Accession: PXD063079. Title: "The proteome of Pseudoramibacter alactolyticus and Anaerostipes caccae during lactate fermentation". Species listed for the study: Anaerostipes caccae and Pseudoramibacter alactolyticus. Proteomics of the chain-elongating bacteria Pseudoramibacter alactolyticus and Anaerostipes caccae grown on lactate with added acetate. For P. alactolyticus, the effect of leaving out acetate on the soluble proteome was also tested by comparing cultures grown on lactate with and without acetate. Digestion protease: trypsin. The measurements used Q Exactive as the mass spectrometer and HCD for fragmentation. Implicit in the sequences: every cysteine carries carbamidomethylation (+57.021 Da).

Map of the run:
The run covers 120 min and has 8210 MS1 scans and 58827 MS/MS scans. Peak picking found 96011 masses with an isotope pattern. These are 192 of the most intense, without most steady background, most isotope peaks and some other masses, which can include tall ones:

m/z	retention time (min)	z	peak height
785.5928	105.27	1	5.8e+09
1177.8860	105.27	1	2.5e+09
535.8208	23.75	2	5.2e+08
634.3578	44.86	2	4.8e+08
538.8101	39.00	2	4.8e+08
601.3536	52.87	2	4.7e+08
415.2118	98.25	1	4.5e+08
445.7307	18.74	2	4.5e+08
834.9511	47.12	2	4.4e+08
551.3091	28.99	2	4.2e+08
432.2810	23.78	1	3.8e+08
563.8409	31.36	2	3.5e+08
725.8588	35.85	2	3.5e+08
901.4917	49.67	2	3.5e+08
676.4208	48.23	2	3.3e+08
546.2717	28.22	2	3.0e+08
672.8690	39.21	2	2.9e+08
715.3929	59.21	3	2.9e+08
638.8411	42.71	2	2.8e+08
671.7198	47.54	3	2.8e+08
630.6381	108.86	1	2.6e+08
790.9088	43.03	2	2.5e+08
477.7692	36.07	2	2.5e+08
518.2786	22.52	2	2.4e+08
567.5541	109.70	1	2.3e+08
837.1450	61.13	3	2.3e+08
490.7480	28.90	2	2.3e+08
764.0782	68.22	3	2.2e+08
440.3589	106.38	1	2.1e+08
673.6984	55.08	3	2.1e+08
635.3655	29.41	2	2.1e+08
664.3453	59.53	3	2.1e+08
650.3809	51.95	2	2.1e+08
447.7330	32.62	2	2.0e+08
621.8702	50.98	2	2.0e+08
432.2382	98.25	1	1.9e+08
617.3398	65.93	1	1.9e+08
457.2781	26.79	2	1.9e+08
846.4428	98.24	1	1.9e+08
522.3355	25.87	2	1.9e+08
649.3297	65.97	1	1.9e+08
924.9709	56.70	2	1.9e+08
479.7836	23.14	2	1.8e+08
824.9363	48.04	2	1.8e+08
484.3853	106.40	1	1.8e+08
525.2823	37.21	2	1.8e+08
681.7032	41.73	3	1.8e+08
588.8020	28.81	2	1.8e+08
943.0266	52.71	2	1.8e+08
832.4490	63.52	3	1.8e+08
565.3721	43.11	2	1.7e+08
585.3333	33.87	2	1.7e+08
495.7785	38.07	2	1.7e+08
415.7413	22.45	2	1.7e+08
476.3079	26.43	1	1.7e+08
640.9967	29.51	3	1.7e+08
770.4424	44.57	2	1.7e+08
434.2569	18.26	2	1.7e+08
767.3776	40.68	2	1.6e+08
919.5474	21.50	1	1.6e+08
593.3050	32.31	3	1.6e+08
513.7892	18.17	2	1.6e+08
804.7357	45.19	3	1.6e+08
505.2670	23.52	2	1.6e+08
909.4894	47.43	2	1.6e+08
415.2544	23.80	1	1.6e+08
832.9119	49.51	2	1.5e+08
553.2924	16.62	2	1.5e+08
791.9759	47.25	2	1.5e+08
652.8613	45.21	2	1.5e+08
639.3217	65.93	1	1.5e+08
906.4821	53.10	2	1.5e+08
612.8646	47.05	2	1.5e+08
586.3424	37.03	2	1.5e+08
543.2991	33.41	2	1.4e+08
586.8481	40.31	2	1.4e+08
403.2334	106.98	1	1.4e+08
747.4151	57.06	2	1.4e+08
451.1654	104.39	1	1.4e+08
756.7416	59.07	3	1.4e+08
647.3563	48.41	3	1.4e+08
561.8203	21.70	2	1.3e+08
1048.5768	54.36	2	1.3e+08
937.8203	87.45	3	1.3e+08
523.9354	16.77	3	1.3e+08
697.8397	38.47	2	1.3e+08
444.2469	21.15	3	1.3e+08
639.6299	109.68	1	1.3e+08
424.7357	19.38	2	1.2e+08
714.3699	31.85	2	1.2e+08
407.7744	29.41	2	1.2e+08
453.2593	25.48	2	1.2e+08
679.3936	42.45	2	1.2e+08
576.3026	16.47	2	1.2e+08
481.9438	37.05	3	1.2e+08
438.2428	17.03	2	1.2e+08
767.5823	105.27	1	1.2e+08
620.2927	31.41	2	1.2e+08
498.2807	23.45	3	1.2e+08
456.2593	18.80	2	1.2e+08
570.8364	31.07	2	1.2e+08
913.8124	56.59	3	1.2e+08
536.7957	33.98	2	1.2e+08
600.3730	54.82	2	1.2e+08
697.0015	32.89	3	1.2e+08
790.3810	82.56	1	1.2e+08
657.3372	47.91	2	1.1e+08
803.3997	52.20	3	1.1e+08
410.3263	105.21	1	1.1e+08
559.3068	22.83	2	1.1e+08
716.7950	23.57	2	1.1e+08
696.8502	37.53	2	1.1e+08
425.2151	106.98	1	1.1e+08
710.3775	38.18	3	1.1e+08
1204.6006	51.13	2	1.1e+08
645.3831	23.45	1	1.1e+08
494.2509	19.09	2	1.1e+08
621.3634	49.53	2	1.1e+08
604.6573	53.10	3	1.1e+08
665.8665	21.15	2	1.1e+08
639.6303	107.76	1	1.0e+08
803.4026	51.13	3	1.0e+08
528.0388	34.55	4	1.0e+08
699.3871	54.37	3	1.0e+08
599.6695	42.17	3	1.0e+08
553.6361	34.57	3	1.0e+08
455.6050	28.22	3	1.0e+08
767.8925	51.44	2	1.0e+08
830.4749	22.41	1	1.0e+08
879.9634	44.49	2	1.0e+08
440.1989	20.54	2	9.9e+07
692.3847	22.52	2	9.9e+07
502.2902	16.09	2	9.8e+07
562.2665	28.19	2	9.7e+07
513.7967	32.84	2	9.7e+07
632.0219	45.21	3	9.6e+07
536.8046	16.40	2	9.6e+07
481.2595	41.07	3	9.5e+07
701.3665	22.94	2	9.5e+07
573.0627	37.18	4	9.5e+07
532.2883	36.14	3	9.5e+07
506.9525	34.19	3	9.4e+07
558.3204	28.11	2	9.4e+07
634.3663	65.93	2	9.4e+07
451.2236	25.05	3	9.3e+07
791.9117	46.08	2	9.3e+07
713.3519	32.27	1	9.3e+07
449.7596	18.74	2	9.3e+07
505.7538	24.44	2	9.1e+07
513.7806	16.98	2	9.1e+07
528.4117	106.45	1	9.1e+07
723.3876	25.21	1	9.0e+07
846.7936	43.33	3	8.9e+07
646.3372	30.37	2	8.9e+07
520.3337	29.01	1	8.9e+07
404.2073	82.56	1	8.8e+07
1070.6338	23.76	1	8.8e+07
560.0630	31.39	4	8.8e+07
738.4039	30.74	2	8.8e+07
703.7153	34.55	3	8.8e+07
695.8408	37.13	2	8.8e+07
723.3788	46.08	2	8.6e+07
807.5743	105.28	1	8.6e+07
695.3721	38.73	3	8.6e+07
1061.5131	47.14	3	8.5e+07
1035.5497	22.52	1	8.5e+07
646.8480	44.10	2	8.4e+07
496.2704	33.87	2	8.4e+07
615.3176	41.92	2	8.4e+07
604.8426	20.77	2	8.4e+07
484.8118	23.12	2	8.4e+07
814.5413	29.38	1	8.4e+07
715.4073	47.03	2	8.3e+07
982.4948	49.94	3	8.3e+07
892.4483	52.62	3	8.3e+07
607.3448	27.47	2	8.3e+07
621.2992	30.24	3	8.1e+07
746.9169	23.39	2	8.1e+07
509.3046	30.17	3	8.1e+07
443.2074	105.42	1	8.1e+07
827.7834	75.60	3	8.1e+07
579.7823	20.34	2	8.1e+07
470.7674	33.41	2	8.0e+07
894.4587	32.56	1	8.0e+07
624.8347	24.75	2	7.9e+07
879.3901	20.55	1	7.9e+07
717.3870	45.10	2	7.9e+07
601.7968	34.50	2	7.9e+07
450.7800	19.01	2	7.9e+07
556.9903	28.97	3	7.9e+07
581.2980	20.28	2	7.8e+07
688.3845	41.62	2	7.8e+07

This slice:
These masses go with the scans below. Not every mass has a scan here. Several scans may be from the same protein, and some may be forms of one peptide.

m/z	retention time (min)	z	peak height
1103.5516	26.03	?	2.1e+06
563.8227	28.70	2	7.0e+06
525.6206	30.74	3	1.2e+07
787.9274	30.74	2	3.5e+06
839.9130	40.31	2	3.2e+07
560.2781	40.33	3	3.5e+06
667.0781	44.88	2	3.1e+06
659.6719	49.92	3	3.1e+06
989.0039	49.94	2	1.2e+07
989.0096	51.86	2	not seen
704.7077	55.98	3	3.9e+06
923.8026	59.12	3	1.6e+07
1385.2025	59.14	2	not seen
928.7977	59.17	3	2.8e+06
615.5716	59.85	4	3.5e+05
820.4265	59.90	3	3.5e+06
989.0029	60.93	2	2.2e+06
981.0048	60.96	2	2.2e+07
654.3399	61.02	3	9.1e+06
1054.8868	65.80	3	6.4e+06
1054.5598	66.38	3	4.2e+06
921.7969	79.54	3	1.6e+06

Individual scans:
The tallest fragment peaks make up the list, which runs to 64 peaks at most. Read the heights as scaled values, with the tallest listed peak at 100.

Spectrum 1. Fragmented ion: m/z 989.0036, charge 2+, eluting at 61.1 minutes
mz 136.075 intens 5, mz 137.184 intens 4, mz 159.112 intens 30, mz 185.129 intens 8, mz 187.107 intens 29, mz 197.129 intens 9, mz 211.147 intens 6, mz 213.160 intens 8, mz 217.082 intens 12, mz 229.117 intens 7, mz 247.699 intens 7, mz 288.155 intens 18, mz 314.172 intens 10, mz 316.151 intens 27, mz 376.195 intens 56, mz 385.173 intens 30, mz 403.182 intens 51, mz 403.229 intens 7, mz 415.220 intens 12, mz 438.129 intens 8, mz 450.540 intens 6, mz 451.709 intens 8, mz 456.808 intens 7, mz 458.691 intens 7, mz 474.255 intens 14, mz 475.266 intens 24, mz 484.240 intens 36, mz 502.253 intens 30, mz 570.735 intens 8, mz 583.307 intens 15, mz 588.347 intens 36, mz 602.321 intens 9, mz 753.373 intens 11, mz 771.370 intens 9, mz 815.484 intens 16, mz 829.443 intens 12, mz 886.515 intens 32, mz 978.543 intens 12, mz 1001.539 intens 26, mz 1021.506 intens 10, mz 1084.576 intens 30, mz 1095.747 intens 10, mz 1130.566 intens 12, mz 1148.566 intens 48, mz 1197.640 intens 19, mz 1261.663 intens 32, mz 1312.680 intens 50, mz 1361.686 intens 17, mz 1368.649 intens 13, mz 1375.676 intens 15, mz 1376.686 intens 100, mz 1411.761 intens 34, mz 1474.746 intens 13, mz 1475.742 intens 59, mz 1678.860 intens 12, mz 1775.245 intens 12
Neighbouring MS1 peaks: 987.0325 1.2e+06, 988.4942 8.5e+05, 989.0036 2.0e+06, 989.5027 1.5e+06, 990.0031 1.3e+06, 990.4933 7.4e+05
ID: SVTDVVDIM(ox)DANILVSGGR, very high
From: Electron transfer flavoprotein FAD-binding domain protein (etfA, B0M9M9, Anaerostipes caccae)
Explained peaks: 159.112 -> a2; 187.107 -> b2; 213.160 -> int. LV; 217.082 -> int. TD; 229.117 -> int. DI; 288.155 -> b3; 314.172 -> int. DVV; 316.151 -> int. VTD; 376.195 -> y4; 385.173 -> b4-18; 403.182 -> b4; 415.220 -> int. VTDV; 474.255 -> a5; 475.266 -> y5; 484.240 -> b5-18; 502.253 -> b5; 583.307 -> b6-18; 588.347 -> y6; 815.484 -> y8; 829.443 -> b8; 886.515 -> y9; 1001.539 -> y10; 1084.576 -> y11-64; 1130.566 -> y11-18; 1148.566 -> y11; 1261.663 -> y12; 1312.680 -> y13-64; 1376.686 -> y13; 1411.761 -> y14-64; 1475.742 -> y14

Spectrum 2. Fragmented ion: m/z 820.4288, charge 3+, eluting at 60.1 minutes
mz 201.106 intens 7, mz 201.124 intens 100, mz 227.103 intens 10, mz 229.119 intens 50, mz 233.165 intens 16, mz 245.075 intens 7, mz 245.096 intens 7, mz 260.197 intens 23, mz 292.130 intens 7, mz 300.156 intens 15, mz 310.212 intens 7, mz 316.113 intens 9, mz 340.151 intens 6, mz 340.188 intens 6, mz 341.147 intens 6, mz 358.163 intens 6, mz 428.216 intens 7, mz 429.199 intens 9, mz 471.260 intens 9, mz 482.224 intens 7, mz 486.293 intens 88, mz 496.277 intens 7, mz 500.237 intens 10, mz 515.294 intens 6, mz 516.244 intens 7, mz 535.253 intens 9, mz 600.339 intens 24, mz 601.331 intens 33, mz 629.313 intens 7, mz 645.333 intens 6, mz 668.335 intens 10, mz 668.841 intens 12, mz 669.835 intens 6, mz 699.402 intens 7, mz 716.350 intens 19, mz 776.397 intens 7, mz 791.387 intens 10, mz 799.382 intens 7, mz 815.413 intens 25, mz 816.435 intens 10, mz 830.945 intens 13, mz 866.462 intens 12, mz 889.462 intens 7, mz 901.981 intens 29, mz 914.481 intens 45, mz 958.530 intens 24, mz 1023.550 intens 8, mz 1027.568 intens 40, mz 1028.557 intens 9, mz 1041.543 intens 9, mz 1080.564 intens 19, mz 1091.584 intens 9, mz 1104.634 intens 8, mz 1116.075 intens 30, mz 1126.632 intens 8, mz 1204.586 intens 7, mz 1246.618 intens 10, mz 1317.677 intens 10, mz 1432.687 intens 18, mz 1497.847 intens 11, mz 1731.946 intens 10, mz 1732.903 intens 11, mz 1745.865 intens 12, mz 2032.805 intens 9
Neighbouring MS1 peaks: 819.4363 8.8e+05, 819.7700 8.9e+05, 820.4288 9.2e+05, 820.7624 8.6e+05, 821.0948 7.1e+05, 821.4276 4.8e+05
ID: DLADELAAYGADKVIVVDDPELK, very high
From: Electron transfer flavoprotein FAD-binding domain protein (etfA, B0M9M9, Anaerostipes caccae)
Explained peaks: 201.124 -> a2; 227.103 -> int. PE; 229.119 -> b2; 245.075 -> int. DE; 260.197 -> y2; 292.130 -> int. AYG; 300.156 -> b3; 316.113 -> int. ADE; 340.151 -> int. DEL-18; 340.188 -> int. PEL; 358.163 -> int. DEL; 429.199 -> int. LADE; 486.293 -> y4; 716.350 -> y6; 799.382 -> b8; 815.413 -> y7; 830.945 -> y15^2+; 866.462 -> y16^2+; 901.981 -> y17^2+; 914.481 -> y8; 958.530 -> y18^2+; 1027.568 -> y9; 1080.564 -> y20^2+; 1116.075 -> y21^2+; 1126.632 -> y10; 1432.687 -> b14

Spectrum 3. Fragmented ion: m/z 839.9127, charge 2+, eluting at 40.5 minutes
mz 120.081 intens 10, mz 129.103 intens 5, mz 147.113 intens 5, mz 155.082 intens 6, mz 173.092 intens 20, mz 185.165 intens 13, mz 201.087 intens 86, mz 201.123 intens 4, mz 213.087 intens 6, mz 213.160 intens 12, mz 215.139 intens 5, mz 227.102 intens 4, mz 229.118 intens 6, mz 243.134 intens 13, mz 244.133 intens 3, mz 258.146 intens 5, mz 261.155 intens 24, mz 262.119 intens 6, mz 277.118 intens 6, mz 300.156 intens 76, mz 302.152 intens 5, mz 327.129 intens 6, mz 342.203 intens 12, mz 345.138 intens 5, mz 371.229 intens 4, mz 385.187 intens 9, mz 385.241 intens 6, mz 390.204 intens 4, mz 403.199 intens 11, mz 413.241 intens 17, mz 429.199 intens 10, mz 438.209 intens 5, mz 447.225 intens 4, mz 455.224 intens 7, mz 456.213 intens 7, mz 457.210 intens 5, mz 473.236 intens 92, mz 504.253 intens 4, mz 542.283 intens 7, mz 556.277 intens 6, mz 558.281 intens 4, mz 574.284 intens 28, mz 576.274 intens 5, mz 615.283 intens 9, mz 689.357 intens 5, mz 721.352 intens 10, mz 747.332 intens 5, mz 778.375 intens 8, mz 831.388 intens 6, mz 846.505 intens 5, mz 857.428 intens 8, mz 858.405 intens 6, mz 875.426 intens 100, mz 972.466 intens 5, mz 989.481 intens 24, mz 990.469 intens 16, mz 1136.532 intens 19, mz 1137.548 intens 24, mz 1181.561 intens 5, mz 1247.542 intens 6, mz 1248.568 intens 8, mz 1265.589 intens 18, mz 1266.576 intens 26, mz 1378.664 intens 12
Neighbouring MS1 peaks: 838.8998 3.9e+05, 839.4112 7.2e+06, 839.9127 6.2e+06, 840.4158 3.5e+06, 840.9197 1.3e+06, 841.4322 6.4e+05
ID: AEVIEFNPGFTPDNK with an M+1 precursor, very high
From: Electron transfer flavoprotein FAD-binding domain protein (etfA, B0M9M9, Anaerostipes caccae)
Explained peaks: 120.081 -> imm F; 129.103 -> y1-18; 147.113 -> y1; 155.082 -> int. PG; 173.092 -> a2; 185.165 -> int. VI-28; 201.087 -> b2; 201.123 -> int. EV-28; 213.087 -> int. PD; 213.160 -> int. VI; 215.139 -> int. IE-28; 229.118 -> int. EV; 243.134 -> int. IE; 244.133 -> y2-17; 261.155 -> y2; 262.119 -> int. FN; 277.118 -> int. EF; 300.156 -> b3; 302.152 -> int. PGF; 327.129 -> int. PDN; 342.203 -> int. EVI; 390.204 -> int. IEF; 403.199 -> int. PGFT; 413.241 -> b4; 455.224 -> y4-18; 456.213 -> y4-17; 473.236 -> y4; 542.283 -> b5; 556.277 -> y5-18; 574.284 -> y5; 689.357 -> b6; 721.352 -> y6; 778.375 -> y7; 858.405 -> y8-17; 875.426 -> y8; 1136.532 -> y10; 1265.589 -> y11; 1378.664 -> y12

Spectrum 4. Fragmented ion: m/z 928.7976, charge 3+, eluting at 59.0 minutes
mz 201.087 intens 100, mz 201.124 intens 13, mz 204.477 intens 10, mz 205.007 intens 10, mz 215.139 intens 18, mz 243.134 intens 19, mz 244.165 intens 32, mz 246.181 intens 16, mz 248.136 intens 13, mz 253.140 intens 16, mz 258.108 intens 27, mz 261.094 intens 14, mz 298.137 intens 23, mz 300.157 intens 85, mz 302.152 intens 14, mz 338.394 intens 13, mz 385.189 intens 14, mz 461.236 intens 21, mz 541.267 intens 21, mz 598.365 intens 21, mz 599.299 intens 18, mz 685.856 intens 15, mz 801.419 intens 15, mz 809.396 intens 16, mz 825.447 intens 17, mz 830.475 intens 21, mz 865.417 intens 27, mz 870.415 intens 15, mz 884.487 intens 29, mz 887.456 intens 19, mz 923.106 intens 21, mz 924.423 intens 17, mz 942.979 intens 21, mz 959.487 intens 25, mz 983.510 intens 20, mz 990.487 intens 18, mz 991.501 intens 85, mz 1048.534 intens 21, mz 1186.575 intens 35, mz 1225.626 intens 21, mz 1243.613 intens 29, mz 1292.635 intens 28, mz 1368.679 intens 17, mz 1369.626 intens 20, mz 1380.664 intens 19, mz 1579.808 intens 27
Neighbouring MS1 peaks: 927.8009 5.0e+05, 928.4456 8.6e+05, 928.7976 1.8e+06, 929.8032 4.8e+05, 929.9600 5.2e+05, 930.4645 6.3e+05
ID: AEVIEFNPGFTPDNKYVEIM(ox)EVVK, high
From: Electron transfer flavoprotein FAD-binding domain protein (etfA, B0M9M9, Anaerostipes caccae)
Explained peaks: 201.087 -> b2; 246.181 -> y2; 300.157 -> b3; 302.152 -> int. PGF; 942.979 -> y16^2+; 991.501 -> y17^2+; 1048.534 -> y18^2+; 1186.575 -> y20^2+; 1292.635 -> y22^2+; 1579.808 -> y13

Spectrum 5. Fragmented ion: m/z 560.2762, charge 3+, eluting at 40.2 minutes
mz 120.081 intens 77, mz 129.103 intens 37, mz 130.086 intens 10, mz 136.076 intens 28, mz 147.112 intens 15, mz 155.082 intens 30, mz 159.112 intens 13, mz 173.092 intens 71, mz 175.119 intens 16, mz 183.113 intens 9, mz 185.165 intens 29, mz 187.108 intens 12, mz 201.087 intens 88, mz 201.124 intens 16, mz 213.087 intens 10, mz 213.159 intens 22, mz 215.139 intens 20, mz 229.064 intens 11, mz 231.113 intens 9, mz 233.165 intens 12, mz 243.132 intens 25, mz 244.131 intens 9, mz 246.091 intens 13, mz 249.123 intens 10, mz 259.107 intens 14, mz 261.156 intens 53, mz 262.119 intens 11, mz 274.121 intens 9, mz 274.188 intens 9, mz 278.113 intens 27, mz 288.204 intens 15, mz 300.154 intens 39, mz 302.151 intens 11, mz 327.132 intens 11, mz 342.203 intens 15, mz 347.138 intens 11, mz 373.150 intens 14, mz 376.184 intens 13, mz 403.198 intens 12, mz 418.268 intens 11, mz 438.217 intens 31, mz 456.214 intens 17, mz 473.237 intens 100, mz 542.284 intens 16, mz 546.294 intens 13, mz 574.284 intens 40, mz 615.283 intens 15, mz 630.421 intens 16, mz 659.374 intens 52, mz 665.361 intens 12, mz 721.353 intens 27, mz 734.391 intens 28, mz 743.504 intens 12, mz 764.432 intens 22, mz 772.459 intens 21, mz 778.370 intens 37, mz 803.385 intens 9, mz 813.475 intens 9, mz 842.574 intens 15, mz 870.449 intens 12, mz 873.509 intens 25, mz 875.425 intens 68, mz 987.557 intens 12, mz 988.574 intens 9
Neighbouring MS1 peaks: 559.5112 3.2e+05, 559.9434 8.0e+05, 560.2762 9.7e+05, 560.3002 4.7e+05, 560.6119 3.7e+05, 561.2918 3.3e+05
ID: AEVIEFNPGFTPDNK with an M+1 precursor, very high
From: Electron transfer flavoprotein FAD-binding domain protein (etfA, B0M9M9, Anaerostipes caccae)
Explained peaks: 120.081 -> imm F; 129.103 -> y1-18; 130.086 -> y1-17; 147.112 -> y1; 155.082 -> int. PG; 173.092 -> a2; 185.165 -> int. VI-28; 201.087 -> b2; 213.087 -> int. PD; 213.159 -> int. VI; 215.139 -> int. IE-28; 231.113 -> int. FT-18; 243.132 -> int. IE; 244.131 -> y2-17; 249.123 -> int. FT; 261.156 -> y2; 262.119 -> int. FN; 300.154 -> b3; 302.151 -> int. PGF; 327.132 -> int. PDN; 342.203 -> int. EVI; 376.184 -> y3; 403.198 -> int. PGFT; 438.217 -> y8^2+; 456.214 -> y4-17; 473.237 -> y4; 542.284 -> b5; 574.284 -> y5; 721.353 -> y6; 778.370 -> y7; 803.385 -> b7; 875.425 -> y8

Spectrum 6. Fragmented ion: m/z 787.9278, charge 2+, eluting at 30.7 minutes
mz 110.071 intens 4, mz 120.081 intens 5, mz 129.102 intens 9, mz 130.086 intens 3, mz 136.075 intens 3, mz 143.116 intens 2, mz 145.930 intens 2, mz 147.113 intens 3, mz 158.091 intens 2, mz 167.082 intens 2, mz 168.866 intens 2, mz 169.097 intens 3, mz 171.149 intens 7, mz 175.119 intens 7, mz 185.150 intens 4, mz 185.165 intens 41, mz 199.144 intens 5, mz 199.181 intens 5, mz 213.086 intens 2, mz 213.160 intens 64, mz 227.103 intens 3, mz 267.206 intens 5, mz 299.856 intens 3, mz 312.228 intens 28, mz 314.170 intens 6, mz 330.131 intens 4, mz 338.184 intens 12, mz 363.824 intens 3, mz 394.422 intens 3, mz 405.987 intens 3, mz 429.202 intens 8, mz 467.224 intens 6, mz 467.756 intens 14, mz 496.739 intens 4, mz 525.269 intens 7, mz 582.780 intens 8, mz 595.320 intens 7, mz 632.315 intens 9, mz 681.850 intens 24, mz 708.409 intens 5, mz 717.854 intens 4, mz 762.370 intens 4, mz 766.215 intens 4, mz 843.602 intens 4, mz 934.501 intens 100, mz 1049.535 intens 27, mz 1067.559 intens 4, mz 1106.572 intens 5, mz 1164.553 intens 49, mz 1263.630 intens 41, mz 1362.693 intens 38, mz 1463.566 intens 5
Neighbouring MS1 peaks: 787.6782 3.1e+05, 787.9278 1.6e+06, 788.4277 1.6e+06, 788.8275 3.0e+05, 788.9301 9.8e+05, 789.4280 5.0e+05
ID: VIVVDDPELKEYR, very high
From: Electron transfer flavoprotein FAD-binding domain protein (etfA, B0M9M9, Anaerostipes caccae)
Explained peaks: 136.075 -> imm Y; 158.091 -> y1-17; 171.149 -> int. VV-28; 175.119 -> y1; 185.165 -> a2; 199.144 -> int. VV; 213.086 -> int. DP; 213.160 -> b2; 227.103 -> int. PE; 312.228 -> b3; 314.170 -> int. VVD; 330.131 -> int. VDD; 338.184 -> y2; 429.202 -> int. VVDD; 467.224 -> y3; 467.756 -> y7^2+; 525.269 -> y8^2+; 582.780 -> y9^2+; 595.320 -> y4; 632.315 -> y10^2+; 681.850 -> y11^2+; 708.409 -> y5; 934.501 -> y7; 1049.535 -> y8; 1164.553 -> y9; 1263.630 -> y10; 1362.693 -> y11

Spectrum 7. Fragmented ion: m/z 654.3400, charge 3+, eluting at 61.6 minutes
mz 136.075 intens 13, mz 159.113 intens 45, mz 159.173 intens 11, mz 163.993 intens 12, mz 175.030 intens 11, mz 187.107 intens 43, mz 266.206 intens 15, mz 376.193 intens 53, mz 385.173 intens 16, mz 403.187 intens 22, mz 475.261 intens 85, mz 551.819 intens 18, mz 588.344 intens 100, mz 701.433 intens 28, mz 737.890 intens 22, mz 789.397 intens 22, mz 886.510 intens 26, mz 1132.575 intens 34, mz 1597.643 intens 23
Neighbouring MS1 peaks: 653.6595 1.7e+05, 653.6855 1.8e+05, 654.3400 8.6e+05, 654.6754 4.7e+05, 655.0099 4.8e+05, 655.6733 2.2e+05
Relative to scan 1, the neutral mass is about 15.99 Da lighter. Shared peaks include that scan's b2, y4, y5, y6 and y9. Moved by the same mass: scan 1's y11 to 1132.575.
ID: SVTDVVDIMDANILVSGGR, high
From: Electron transfer flavoprotein FAD-binding domain protein (etfA, B0M9M9, Anaerostipes caccae)
Explained peaks: 159.113 -> a2; 187.107 -> b2; 376.193 -> y4; 385.173 -> b4-18; 475.261 -> y5; 588.344 -> y6; 701.433 -> y7; 886.510 -> y9; 1132.575 -> y11

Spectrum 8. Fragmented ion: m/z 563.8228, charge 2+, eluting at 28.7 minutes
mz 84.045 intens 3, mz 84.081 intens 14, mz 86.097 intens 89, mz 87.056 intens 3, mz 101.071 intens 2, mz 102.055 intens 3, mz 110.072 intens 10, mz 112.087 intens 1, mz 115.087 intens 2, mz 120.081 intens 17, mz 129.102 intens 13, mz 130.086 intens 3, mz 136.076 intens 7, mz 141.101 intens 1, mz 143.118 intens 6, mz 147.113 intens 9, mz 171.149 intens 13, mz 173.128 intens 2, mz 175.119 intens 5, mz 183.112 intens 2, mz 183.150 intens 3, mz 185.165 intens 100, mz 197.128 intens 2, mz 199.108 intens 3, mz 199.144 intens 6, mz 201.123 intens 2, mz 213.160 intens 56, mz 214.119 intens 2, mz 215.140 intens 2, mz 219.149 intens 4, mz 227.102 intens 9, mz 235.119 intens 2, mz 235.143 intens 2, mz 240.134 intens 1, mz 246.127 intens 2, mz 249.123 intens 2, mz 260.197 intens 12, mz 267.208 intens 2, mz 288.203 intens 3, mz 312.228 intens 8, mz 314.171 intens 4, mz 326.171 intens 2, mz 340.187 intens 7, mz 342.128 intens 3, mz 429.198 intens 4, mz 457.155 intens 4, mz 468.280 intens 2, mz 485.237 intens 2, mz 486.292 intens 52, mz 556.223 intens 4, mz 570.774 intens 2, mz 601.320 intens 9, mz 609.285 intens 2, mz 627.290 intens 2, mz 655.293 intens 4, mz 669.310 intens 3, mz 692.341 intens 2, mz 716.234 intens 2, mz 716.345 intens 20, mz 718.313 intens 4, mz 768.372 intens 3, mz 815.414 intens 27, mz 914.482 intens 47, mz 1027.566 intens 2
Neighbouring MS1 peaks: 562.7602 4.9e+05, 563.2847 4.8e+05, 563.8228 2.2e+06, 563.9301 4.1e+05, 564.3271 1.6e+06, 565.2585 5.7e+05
Relative to scan 6, the neutral mass is about 448.21 Da lighter. The peaks in common include scan 6's b2 and b3. Moved by the same mass: scan 6's y4 to 147.113 (y1 here), y5 to 260.197 (y2 here), y7 to 486.292 (y4 here), y8 to 601.320 (y5 here), y9 to 716.345 (y6 here).
ID: VIVVDDPELK, very high
From: Electron transfer flavoprotein FAD-binding domain protein (etfA, B0M9M9, Anaerostipes caccae)
Explained peaks: 84.045 -> imm E-18; 84.081 -> imm K-17; 86.097 -> imm L/I; 102.055 -> imm E; 129.102 -> y1-18; 130.086 -> y1-17; 147.113 -> y1; 171.149 -> int. VV-28; 185.165 -> a2; 199.108 -> int. PE-28; 199.144 -> int. VV; 213.160 -> b2; 227.102 -> int. PE; 260.197 -> y2; 312.228 -> b3; 314.171 -> int. VVD; 340.187 -> int. PEL; 342.128 -> int. DPE; 429.198 -> int. VVDD; 457.155 -> int. DDPE; 468.280 -> y4-18; 486.292 -> y4; 601.320 -> y5; 716.345 -> y6; 815.414 -> y7; 914.482 -> y8; 1027.566 -> y9

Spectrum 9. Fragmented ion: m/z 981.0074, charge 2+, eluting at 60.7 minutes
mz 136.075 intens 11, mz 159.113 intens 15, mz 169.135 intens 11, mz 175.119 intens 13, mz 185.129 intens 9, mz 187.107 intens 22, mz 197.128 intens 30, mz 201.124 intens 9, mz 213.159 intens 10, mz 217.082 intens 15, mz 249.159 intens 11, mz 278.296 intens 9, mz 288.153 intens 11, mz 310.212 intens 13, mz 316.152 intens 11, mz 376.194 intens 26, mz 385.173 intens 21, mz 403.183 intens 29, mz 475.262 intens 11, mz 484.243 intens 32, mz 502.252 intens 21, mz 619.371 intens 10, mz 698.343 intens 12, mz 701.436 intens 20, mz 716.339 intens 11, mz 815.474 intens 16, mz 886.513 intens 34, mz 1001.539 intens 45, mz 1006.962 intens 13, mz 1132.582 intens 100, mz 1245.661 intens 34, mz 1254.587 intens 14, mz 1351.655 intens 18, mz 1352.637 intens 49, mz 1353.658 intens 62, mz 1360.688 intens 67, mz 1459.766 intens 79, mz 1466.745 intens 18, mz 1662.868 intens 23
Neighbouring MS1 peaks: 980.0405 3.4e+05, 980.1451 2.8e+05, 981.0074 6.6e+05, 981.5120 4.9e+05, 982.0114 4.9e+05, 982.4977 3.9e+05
Same neutral mass as scan 7, in a different charge state. Recurring here: that scan's b2, y4, y5, y7, y9 and y11.
ID: SVTDVVDIMDANILVSGGR, very high
From: Electron transfer flavoprotein FAD-binding domain protein (etfA, B0M9M9, Anaerostipes caccae)
Explained peaks: 159.113 -> a2; 175.119 -> y1; 187.107 -> b2; 201.124 -> int. VT; 213.159 -> int. LV; 217.082 -> int. TD; 288.153 -> b3; 316.152 -> int. VTD; 376.194 -> y4; 385.173 -> b4-18; 403.183 -> b4; 475.262 -> y5; 484.243 -> b5-18; 502.252 -> b5; 698.343 -> b7-18; 701.436 -> y7; 716.339 -> b7; 815.474 -> y8; 886.513 -> y9; 1001.539 -> y10; 1132.582 -> y11; 1245.661 -> y12; 1360.688 -> y13; 1459.766 -> y14

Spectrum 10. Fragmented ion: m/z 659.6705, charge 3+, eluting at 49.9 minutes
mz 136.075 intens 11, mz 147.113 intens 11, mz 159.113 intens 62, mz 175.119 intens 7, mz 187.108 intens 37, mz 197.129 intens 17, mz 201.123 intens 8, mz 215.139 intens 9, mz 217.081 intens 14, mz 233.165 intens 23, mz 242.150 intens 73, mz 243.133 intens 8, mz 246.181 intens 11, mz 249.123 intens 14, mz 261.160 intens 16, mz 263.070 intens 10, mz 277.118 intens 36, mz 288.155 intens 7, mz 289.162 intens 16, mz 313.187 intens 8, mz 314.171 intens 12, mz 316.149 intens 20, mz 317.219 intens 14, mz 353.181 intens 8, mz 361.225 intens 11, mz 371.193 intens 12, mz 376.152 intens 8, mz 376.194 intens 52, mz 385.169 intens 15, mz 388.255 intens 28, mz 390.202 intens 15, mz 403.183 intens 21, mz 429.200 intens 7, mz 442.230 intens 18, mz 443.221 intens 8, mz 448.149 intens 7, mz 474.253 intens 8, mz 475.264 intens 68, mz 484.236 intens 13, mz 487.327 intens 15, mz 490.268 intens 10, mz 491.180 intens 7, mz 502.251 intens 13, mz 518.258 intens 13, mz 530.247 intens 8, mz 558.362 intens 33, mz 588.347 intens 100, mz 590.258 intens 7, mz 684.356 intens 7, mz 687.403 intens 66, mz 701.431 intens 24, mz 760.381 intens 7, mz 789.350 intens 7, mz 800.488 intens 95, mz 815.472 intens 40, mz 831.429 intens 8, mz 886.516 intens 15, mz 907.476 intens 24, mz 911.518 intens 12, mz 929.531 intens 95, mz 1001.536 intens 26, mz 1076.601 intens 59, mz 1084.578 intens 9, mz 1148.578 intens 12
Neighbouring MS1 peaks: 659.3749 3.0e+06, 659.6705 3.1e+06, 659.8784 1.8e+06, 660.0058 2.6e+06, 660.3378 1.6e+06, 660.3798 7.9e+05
The same neutral mass as scan 1, at another charge, but 11 min earlier. Recurring here: that scan's b5, y4, y5, y6, y8, y9, y10 and y11.
ID: SVTDVVDIM(ox)DANILVSGGR, very high
From: Electron transfer flavoprotein FAD-binding domain protein (etfA, B0M9M9, Anaerostipes caccae)
Explained peaks: 159.113 -> a2; 175.119 -> y1; 187.108 -> b2; 288.155 -> b3; 289.162 -> y3; 314.171 -> int. DVV; 316.149 -> int. VTD; 376.152 -> int. DIM(ox); 376.194 -> y4; 385.169 -> b4-18; 403.183 -> b4; 429.200 -> int. DVVD; 448.149 -> int. M(ox)DAN; 474.253 -> a5; 475.264 -> y5; 484.236 -> b5-18; 491.180 -> int. DIM(ox)D; 502.251 -> b5; 588.347 -> y6; 701.431 -> y7; 815.472 -> y8; 886.516 -> y9; 1001.536 -> y10; 1084.578 -> y11-64; 1148.578 -> y11
Likely also present: GALFEIEAVAAVK, charge 2, m/z 659.38; its peaks: 147.113 -> y1; 242.150 -> b3; 246.181 -> y2; 317.219 -> y3; 388.255 -> y4; 487.327 -> y5; 518.258 -> b5; 558.362 -> y6; 687.403 -> y7; 800.488 -> y8; 831.429 -> b8; 929.531 -> y9; 1076.601 -> y10

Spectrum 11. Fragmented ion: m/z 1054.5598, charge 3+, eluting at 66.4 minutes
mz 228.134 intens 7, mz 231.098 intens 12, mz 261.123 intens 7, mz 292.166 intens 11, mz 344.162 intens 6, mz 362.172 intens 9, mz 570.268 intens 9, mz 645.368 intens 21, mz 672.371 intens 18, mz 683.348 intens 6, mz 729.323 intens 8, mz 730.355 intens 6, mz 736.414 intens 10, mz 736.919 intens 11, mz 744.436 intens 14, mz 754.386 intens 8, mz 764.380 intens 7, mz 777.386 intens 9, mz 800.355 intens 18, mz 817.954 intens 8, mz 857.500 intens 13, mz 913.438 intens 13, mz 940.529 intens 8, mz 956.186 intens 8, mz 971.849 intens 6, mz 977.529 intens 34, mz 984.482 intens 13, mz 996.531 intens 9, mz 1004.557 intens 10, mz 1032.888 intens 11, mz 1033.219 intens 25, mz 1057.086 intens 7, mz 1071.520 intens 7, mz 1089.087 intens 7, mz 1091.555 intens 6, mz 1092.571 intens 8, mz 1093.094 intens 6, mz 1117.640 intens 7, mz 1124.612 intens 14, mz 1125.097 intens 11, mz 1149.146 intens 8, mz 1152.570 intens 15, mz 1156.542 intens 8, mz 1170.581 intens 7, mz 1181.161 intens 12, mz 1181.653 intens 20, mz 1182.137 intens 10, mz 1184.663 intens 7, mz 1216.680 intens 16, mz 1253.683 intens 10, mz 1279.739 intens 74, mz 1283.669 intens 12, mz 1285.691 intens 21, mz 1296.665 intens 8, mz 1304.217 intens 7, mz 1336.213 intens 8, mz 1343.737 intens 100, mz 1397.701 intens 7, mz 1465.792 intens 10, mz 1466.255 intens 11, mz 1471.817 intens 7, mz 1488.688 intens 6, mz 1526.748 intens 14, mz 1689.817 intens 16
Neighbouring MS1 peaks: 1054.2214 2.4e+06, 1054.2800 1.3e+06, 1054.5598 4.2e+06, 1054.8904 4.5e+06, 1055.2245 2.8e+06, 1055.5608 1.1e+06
ID: TEPYTHALASVINEYKPEIM(ox)LVGATAIGR with an M+1 precursor, very high
From: Electron transfer flavoprotein FAD-binding domain protein (etfA, B0M9M9, Anaerostipes caccae)
Explained peaks: 228.134 -> int. IN; 231.098 -> b2; 261.123 -> int. PY; 292.166 -> int. YK; 344.162 -> int. PYT-18; 362.172 -> int. PYT; 570.268 -> int. PYTHA; 645.368 -> y7; 672.371 -> y13^2+; 683.348 -> int. PYTHAL; 729.323 -> b6; 736.414 -> y14^2+; 736.919 -> y14^2+ isotope; 744.436 -> y8; 800.355 -> b7; 817.954 -> y15^2+; 913.438 -> b8; 984.482 -> b9; 1004.557 -> y10; 1032.888 -> parent-64^3+; 1033.219 -> parent-64^3+ isotope; 1057.086 -> y20-64^2+; 1071.520 -> b10; 1089.087 -> y20^2+; 1117.640 -> y11; 1124.612 -> y21^2+; 1149.146 -> y22-64^2+; 1152.570 -> b20^2+; 1170.581 -> b11; 1181.161 -> y22^2+; 1181.653 -> y22^2+ isotope; 1184.663 -> y23-64^2+; 1216.680 -> y23^2+; 1279.739 -> y13-64; 1283.669 -> b12; 1343.737 -> y13; 1397.701 -> b13; 1465.792 -> y27^2+; 1471.817 -> y14; 1526.748 -> b14; 1689.817 -> b15

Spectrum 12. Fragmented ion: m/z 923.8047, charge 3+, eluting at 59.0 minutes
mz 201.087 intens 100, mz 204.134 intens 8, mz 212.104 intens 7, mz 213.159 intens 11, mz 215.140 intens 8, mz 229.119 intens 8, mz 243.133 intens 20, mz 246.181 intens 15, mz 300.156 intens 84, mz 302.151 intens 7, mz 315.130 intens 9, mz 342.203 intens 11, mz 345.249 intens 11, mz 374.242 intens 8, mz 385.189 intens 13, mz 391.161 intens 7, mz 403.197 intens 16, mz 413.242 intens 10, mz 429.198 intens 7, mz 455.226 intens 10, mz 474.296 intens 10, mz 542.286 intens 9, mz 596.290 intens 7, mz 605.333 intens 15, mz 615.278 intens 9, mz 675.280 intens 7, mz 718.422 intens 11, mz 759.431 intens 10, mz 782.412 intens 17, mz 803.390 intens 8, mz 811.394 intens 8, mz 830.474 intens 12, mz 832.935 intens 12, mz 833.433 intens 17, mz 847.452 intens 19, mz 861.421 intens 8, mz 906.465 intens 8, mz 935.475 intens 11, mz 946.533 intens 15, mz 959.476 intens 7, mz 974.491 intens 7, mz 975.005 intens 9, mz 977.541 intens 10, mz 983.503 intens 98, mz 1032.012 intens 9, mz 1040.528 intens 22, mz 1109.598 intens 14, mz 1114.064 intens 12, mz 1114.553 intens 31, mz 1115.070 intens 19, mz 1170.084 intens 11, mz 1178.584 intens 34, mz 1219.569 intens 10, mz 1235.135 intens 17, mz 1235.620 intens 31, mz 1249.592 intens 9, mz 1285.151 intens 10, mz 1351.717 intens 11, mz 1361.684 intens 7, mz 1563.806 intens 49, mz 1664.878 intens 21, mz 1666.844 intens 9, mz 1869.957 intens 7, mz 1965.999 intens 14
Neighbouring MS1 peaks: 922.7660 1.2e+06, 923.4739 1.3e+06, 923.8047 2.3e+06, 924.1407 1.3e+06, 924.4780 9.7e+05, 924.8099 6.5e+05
ID: AEVIEFNPGFTPDNKYVEIMEVVK with an M+1 precursor, very high
From: Electron transfer flavoprotein FAD-binding domain protein (etfA, B0M9M9, Anaerostipes caccae)
Explained peaks: 201.087 -> b2; 212.104 -> int. NP; 213.159 -> int. VI; 215.140 -> int. IE-28; 229.119 -> int. EV; 243.133 -> int. IE; 246.181 -> y2; 300.156 -> b3; 302.151 -> int. PGF; 342.203 -> int. EVI; 345.249 -> y3; 391.161 -> int. EFN; 403.197 -> int. PGFT; 413.242 -> b4; 455.226 -> int. PDNK; 474.296 -> y4; 542.286 -> b5; 605.333 -> y5; 615.278 -> int. PGFTPD; 718.422 -> y6; 782.412 -> y13^2+; 803.390 -> b7; 832.935 -> y14^2+; 833.433 -> y14^2+ isotope; 847.452 -> y7; 906.465 -> y15^2+; 946.533 -> y8; 974.491 -> y17-18^2+; 975.005 -> y17-17^2+; 983.503 -> y17^2+; 1032.012 -> y18-17^2+; 1040.528 -> y18^2+; 1109.598 -> y9; 1114.064 -> y19^2+; 1170.084 -> y20-17^2+; 1178.584 -> y20^2+; 1235.135 -> y21^2+; 1351.717 -> y11; 1563.806 -> y13; 1664.878 -> y14; 1965.999 -> y17

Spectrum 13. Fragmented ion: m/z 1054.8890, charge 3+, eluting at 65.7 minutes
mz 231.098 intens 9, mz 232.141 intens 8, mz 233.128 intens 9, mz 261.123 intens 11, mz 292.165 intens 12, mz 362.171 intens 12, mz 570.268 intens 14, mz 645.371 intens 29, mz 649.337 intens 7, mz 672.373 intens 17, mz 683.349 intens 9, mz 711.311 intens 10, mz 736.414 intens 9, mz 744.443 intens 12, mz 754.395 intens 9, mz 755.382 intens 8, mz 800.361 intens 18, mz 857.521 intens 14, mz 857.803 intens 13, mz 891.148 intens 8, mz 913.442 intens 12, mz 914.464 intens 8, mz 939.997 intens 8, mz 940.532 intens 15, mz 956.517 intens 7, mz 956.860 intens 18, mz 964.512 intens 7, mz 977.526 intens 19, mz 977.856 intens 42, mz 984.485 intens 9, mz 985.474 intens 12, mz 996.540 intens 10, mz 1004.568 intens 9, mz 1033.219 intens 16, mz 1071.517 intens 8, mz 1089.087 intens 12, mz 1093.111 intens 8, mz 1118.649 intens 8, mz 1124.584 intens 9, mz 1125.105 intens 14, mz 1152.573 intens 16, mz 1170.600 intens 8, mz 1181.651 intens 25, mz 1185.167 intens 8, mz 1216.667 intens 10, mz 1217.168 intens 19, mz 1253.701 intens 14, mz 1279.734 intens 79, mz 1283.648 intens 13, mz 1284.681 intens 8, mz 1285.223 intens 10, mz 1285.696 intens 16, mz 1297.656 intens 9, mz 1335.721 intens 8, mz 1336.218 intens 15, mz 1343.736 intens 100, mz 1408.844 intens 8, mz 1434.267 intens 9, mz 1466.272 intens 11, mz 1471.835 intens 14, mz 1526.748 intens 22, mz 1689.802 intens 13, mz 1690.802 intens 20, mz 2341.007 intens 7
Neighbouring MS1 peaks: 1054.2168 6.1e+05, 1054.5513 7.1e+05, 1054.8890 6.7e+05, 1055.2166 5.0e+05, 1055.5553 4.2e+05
ID: TEPYTHALASVIN(deam)EYKPEIM(ox)LVGATAIGR with an M+1 precursor, moderate; alternatively TEPYTHALASVINEYKPEIM(ox)LVGATAIGR with an M+2 precursor, very low
The extra dalton could be deamidation or an isotope peak.
From: Electron transfer flavoprotein FAD-binding domain protein (etfA, B0M9M9, Anaerostipes caccae)
Explained peaks under the best match: 231.098 -> b2; 232.141 -> y2; 233.128 -> int. PY-28; 261.123 -> int. PY; 292.165 -> int. YK; 362.171 -> int. PYT; 570.268 -> int. PYTHA; 645.371 -> y7; 672.373 -> y13^2+; 711.311 -> b6-18; 736.414 -> y14^2+; 744.443 -> y8; 800.361 -> b7; 857.521 -> y9; 913.442 -> b8; 939.997 -> y17^2+; 977.856 -> y27^3+; 984.485 -> b9; 996.540 -> y18^2+; 1004.568 -> y10; 1033.219 -> parent-64^3+; 1071.517 -> b10; 1125.105 -> y21^2+; 1152.573 -> b11-18; 1170.600 -> b11; 1181.651 -> y22^2+; 1185.167 -> y23-64^2+; 1217.168 -> y23^2+; 1253.701 -> y24-64^2+; 1283.648 -> b12; 1285.696 -> y24^2+; 1336.218 -> y25^2+; 1343.736 -> y13; 1434.267 -> y27-64^2+; 1466.272 -> y27^2+; 1471.835 -> y14; 1690.802 -> b15

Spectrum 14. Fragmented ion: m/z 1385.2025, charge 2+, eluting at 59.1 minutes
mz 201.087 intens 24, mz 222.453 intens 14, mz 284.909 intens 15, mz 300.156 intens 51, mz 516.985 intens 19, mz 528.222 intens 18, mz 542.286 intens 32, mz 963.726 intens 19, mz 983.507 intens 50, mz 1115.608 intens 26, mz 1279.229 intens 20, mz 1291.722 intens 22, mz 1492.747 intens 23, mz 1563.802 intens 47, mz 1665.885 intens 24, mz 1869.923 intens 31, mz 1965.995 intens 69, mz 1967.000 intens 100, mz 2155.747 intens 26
ID: AEVIEFNPGFTPDNKYVEIMEVVK with an M+1 precursor, low
From: Electron transfer flavoprotein FAD-binding domain protein (etfA, B0M9M9, Anaerostipes caccae), if the peptide is right
Explained peaks: 201.087 -> b2; 300.156 -> b3; 542.286 -> b5; 983.507 -> y17^2+; 1563.802 -> y13; 1965.995 -> y17; 1967.000 -> y17 isotope

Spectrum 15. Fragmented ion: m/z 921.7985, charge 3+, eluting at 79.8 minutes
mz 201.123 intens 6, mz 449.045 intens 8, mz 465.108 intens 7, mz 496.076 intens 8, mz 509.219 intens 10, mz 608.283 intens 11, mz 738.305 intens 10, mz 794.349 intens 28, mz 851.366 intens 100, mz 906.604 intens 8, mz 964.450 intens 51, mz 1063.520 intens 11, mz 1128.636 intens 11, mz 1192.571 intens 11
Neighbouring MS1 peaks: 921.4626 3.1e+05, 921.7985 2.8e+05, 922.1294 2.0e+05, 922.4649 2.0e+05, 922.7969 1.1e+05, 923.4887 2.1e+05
ID: GVGSPENFKILEDLAEVLGGEVSCSR with an M+1 precursor, high
From: Electron transfer flavoprotein FAD-binding domain protein (etfA, B0M9M9, Anaerostipes caccae)
Explained peaks: 509.219 -> y4; 608.283 -> y5; 794.349 -> y7; 851.366 -> y8; 964.450 -> y9; 1063.520 -> y10; 1192.571 -> y11

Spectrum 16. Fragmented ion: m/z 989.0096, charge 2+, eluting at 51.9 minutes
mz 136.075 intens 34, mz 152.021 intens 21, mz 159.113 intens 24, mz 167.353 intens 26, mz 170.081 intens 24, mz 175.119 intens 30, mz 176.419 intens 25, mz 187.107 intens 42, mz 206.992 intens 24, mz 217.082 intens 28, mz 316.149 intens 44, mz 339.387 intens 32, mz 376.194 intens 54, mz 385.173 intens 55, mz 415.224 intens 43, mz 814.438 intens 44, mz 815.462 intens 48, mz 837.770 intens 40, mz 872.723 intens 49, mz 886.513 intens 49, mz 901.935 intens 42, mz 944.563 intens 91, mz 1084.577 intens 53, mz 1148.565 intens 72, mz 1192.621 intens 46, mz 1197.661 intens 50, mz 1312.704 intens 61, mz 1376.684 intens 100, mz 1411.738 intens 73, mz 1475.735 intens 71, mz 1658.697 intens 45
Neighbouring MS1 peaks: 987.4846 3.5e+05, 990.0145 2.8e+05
The same precursor as scan 1, but 9 min earlier. Shared peaks include that scan's b2, y4, y9, y11, y13 and y14.
ID: SVTDVVDIM(ox)DANILVSGGR, high
From: Electron transfer flavoprotein FAD-binding domain protein (etfA, B0M9M9, Anaerostipes caccae)
Explained peaks: 159.113 -> a2; 175.119 -> y1; 187.107 -> b2; 316.149 -> int. VTD; 376.194 -> y4; 385.173 -> b4-18; 815.462 -> y8; 886.513 -> y9; 1084.577 -> y11-64; 1148.565 -> y11; 1197.661 -> y12-64; 1376.684 -> y13; 1475.735 -> y14

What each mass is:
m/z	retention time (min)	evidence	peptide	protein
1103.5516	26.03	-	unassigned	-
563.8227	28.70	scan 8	VIVVDDPELK	etfA
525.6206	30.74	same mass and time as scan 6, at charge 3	VIVVDDPELKEYR	etfA
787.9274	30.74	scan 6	VIVVDDPELKEYR	etfA
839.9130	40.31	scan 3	AEVIEFNPGFTPDNK with an M+1 precursor	etfA
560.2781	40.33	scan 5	AEVIEFNPGFTPDNK with an M+1 precursor	etfA
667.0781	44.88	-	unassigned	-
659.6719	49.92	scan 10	SVTDVVDIM(ox)DANILVSGGR	etfA
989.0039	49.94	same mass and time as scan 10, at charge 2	SVTDVVDIM(ox)DANILVSGGR	etfA
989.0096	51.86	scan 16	SVTDVVDIM(ox)DANILVSGGR	etfA
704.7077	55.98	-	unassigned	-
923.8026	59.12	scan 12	AEVIEFNPGFTPDNKYVEIMEVVK with an M+1 precursor	etfA
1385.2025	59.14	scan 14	AEVIEFNPGFTPDNKYVEIMEVVK with an M+1 precursor (uncertain)	etfA, if the peptide is right
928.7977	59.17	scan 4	AEVIEFNPGFTPDNKYVEIM(ox)EVVK	etfA
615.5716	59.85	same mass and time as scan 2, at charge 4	DLADELAAYGADKVIVVDDPELK	etfA
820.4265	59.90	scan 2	DLADELAAYGADKVIVVDDPELK	etfA
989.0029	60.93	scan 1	SVTDVVDIM(ox)DANILVSGGR	etfA
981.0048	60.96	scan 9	SVTDVVDIMDANILVSGGR	etfA
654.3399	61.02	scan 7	SVTDVVDIMDANILVSGGR	etfA
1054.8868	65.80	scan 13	TEPYTHALASVIN(deam)EYKPEIM(ox)LVGATAIGR with an M+1 precursor (uncertain)	etfA
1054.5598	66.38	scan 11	TEPYTHALASVINEYKPEIM(ox)LVGATAIGR with an M+1 precursor	etfA
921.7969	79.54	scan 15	GVGSPENFKILEDLAEVLGGEVSCSR with an M+1 precursor	etfA

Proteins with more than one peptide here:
- Scans 1, 2, 3, 4, 5, 6, 7, 8, 9, 10, 11, 12, 13, 15 and 16: 8 peptides of Electron transfer flavoprotein FAD-binding domain protein (etfA, B0M9M9, Anaerostipes caccae). These scans cover residues 53-107 and 191-259 of its 345 residues. Scan 14 may belong here too.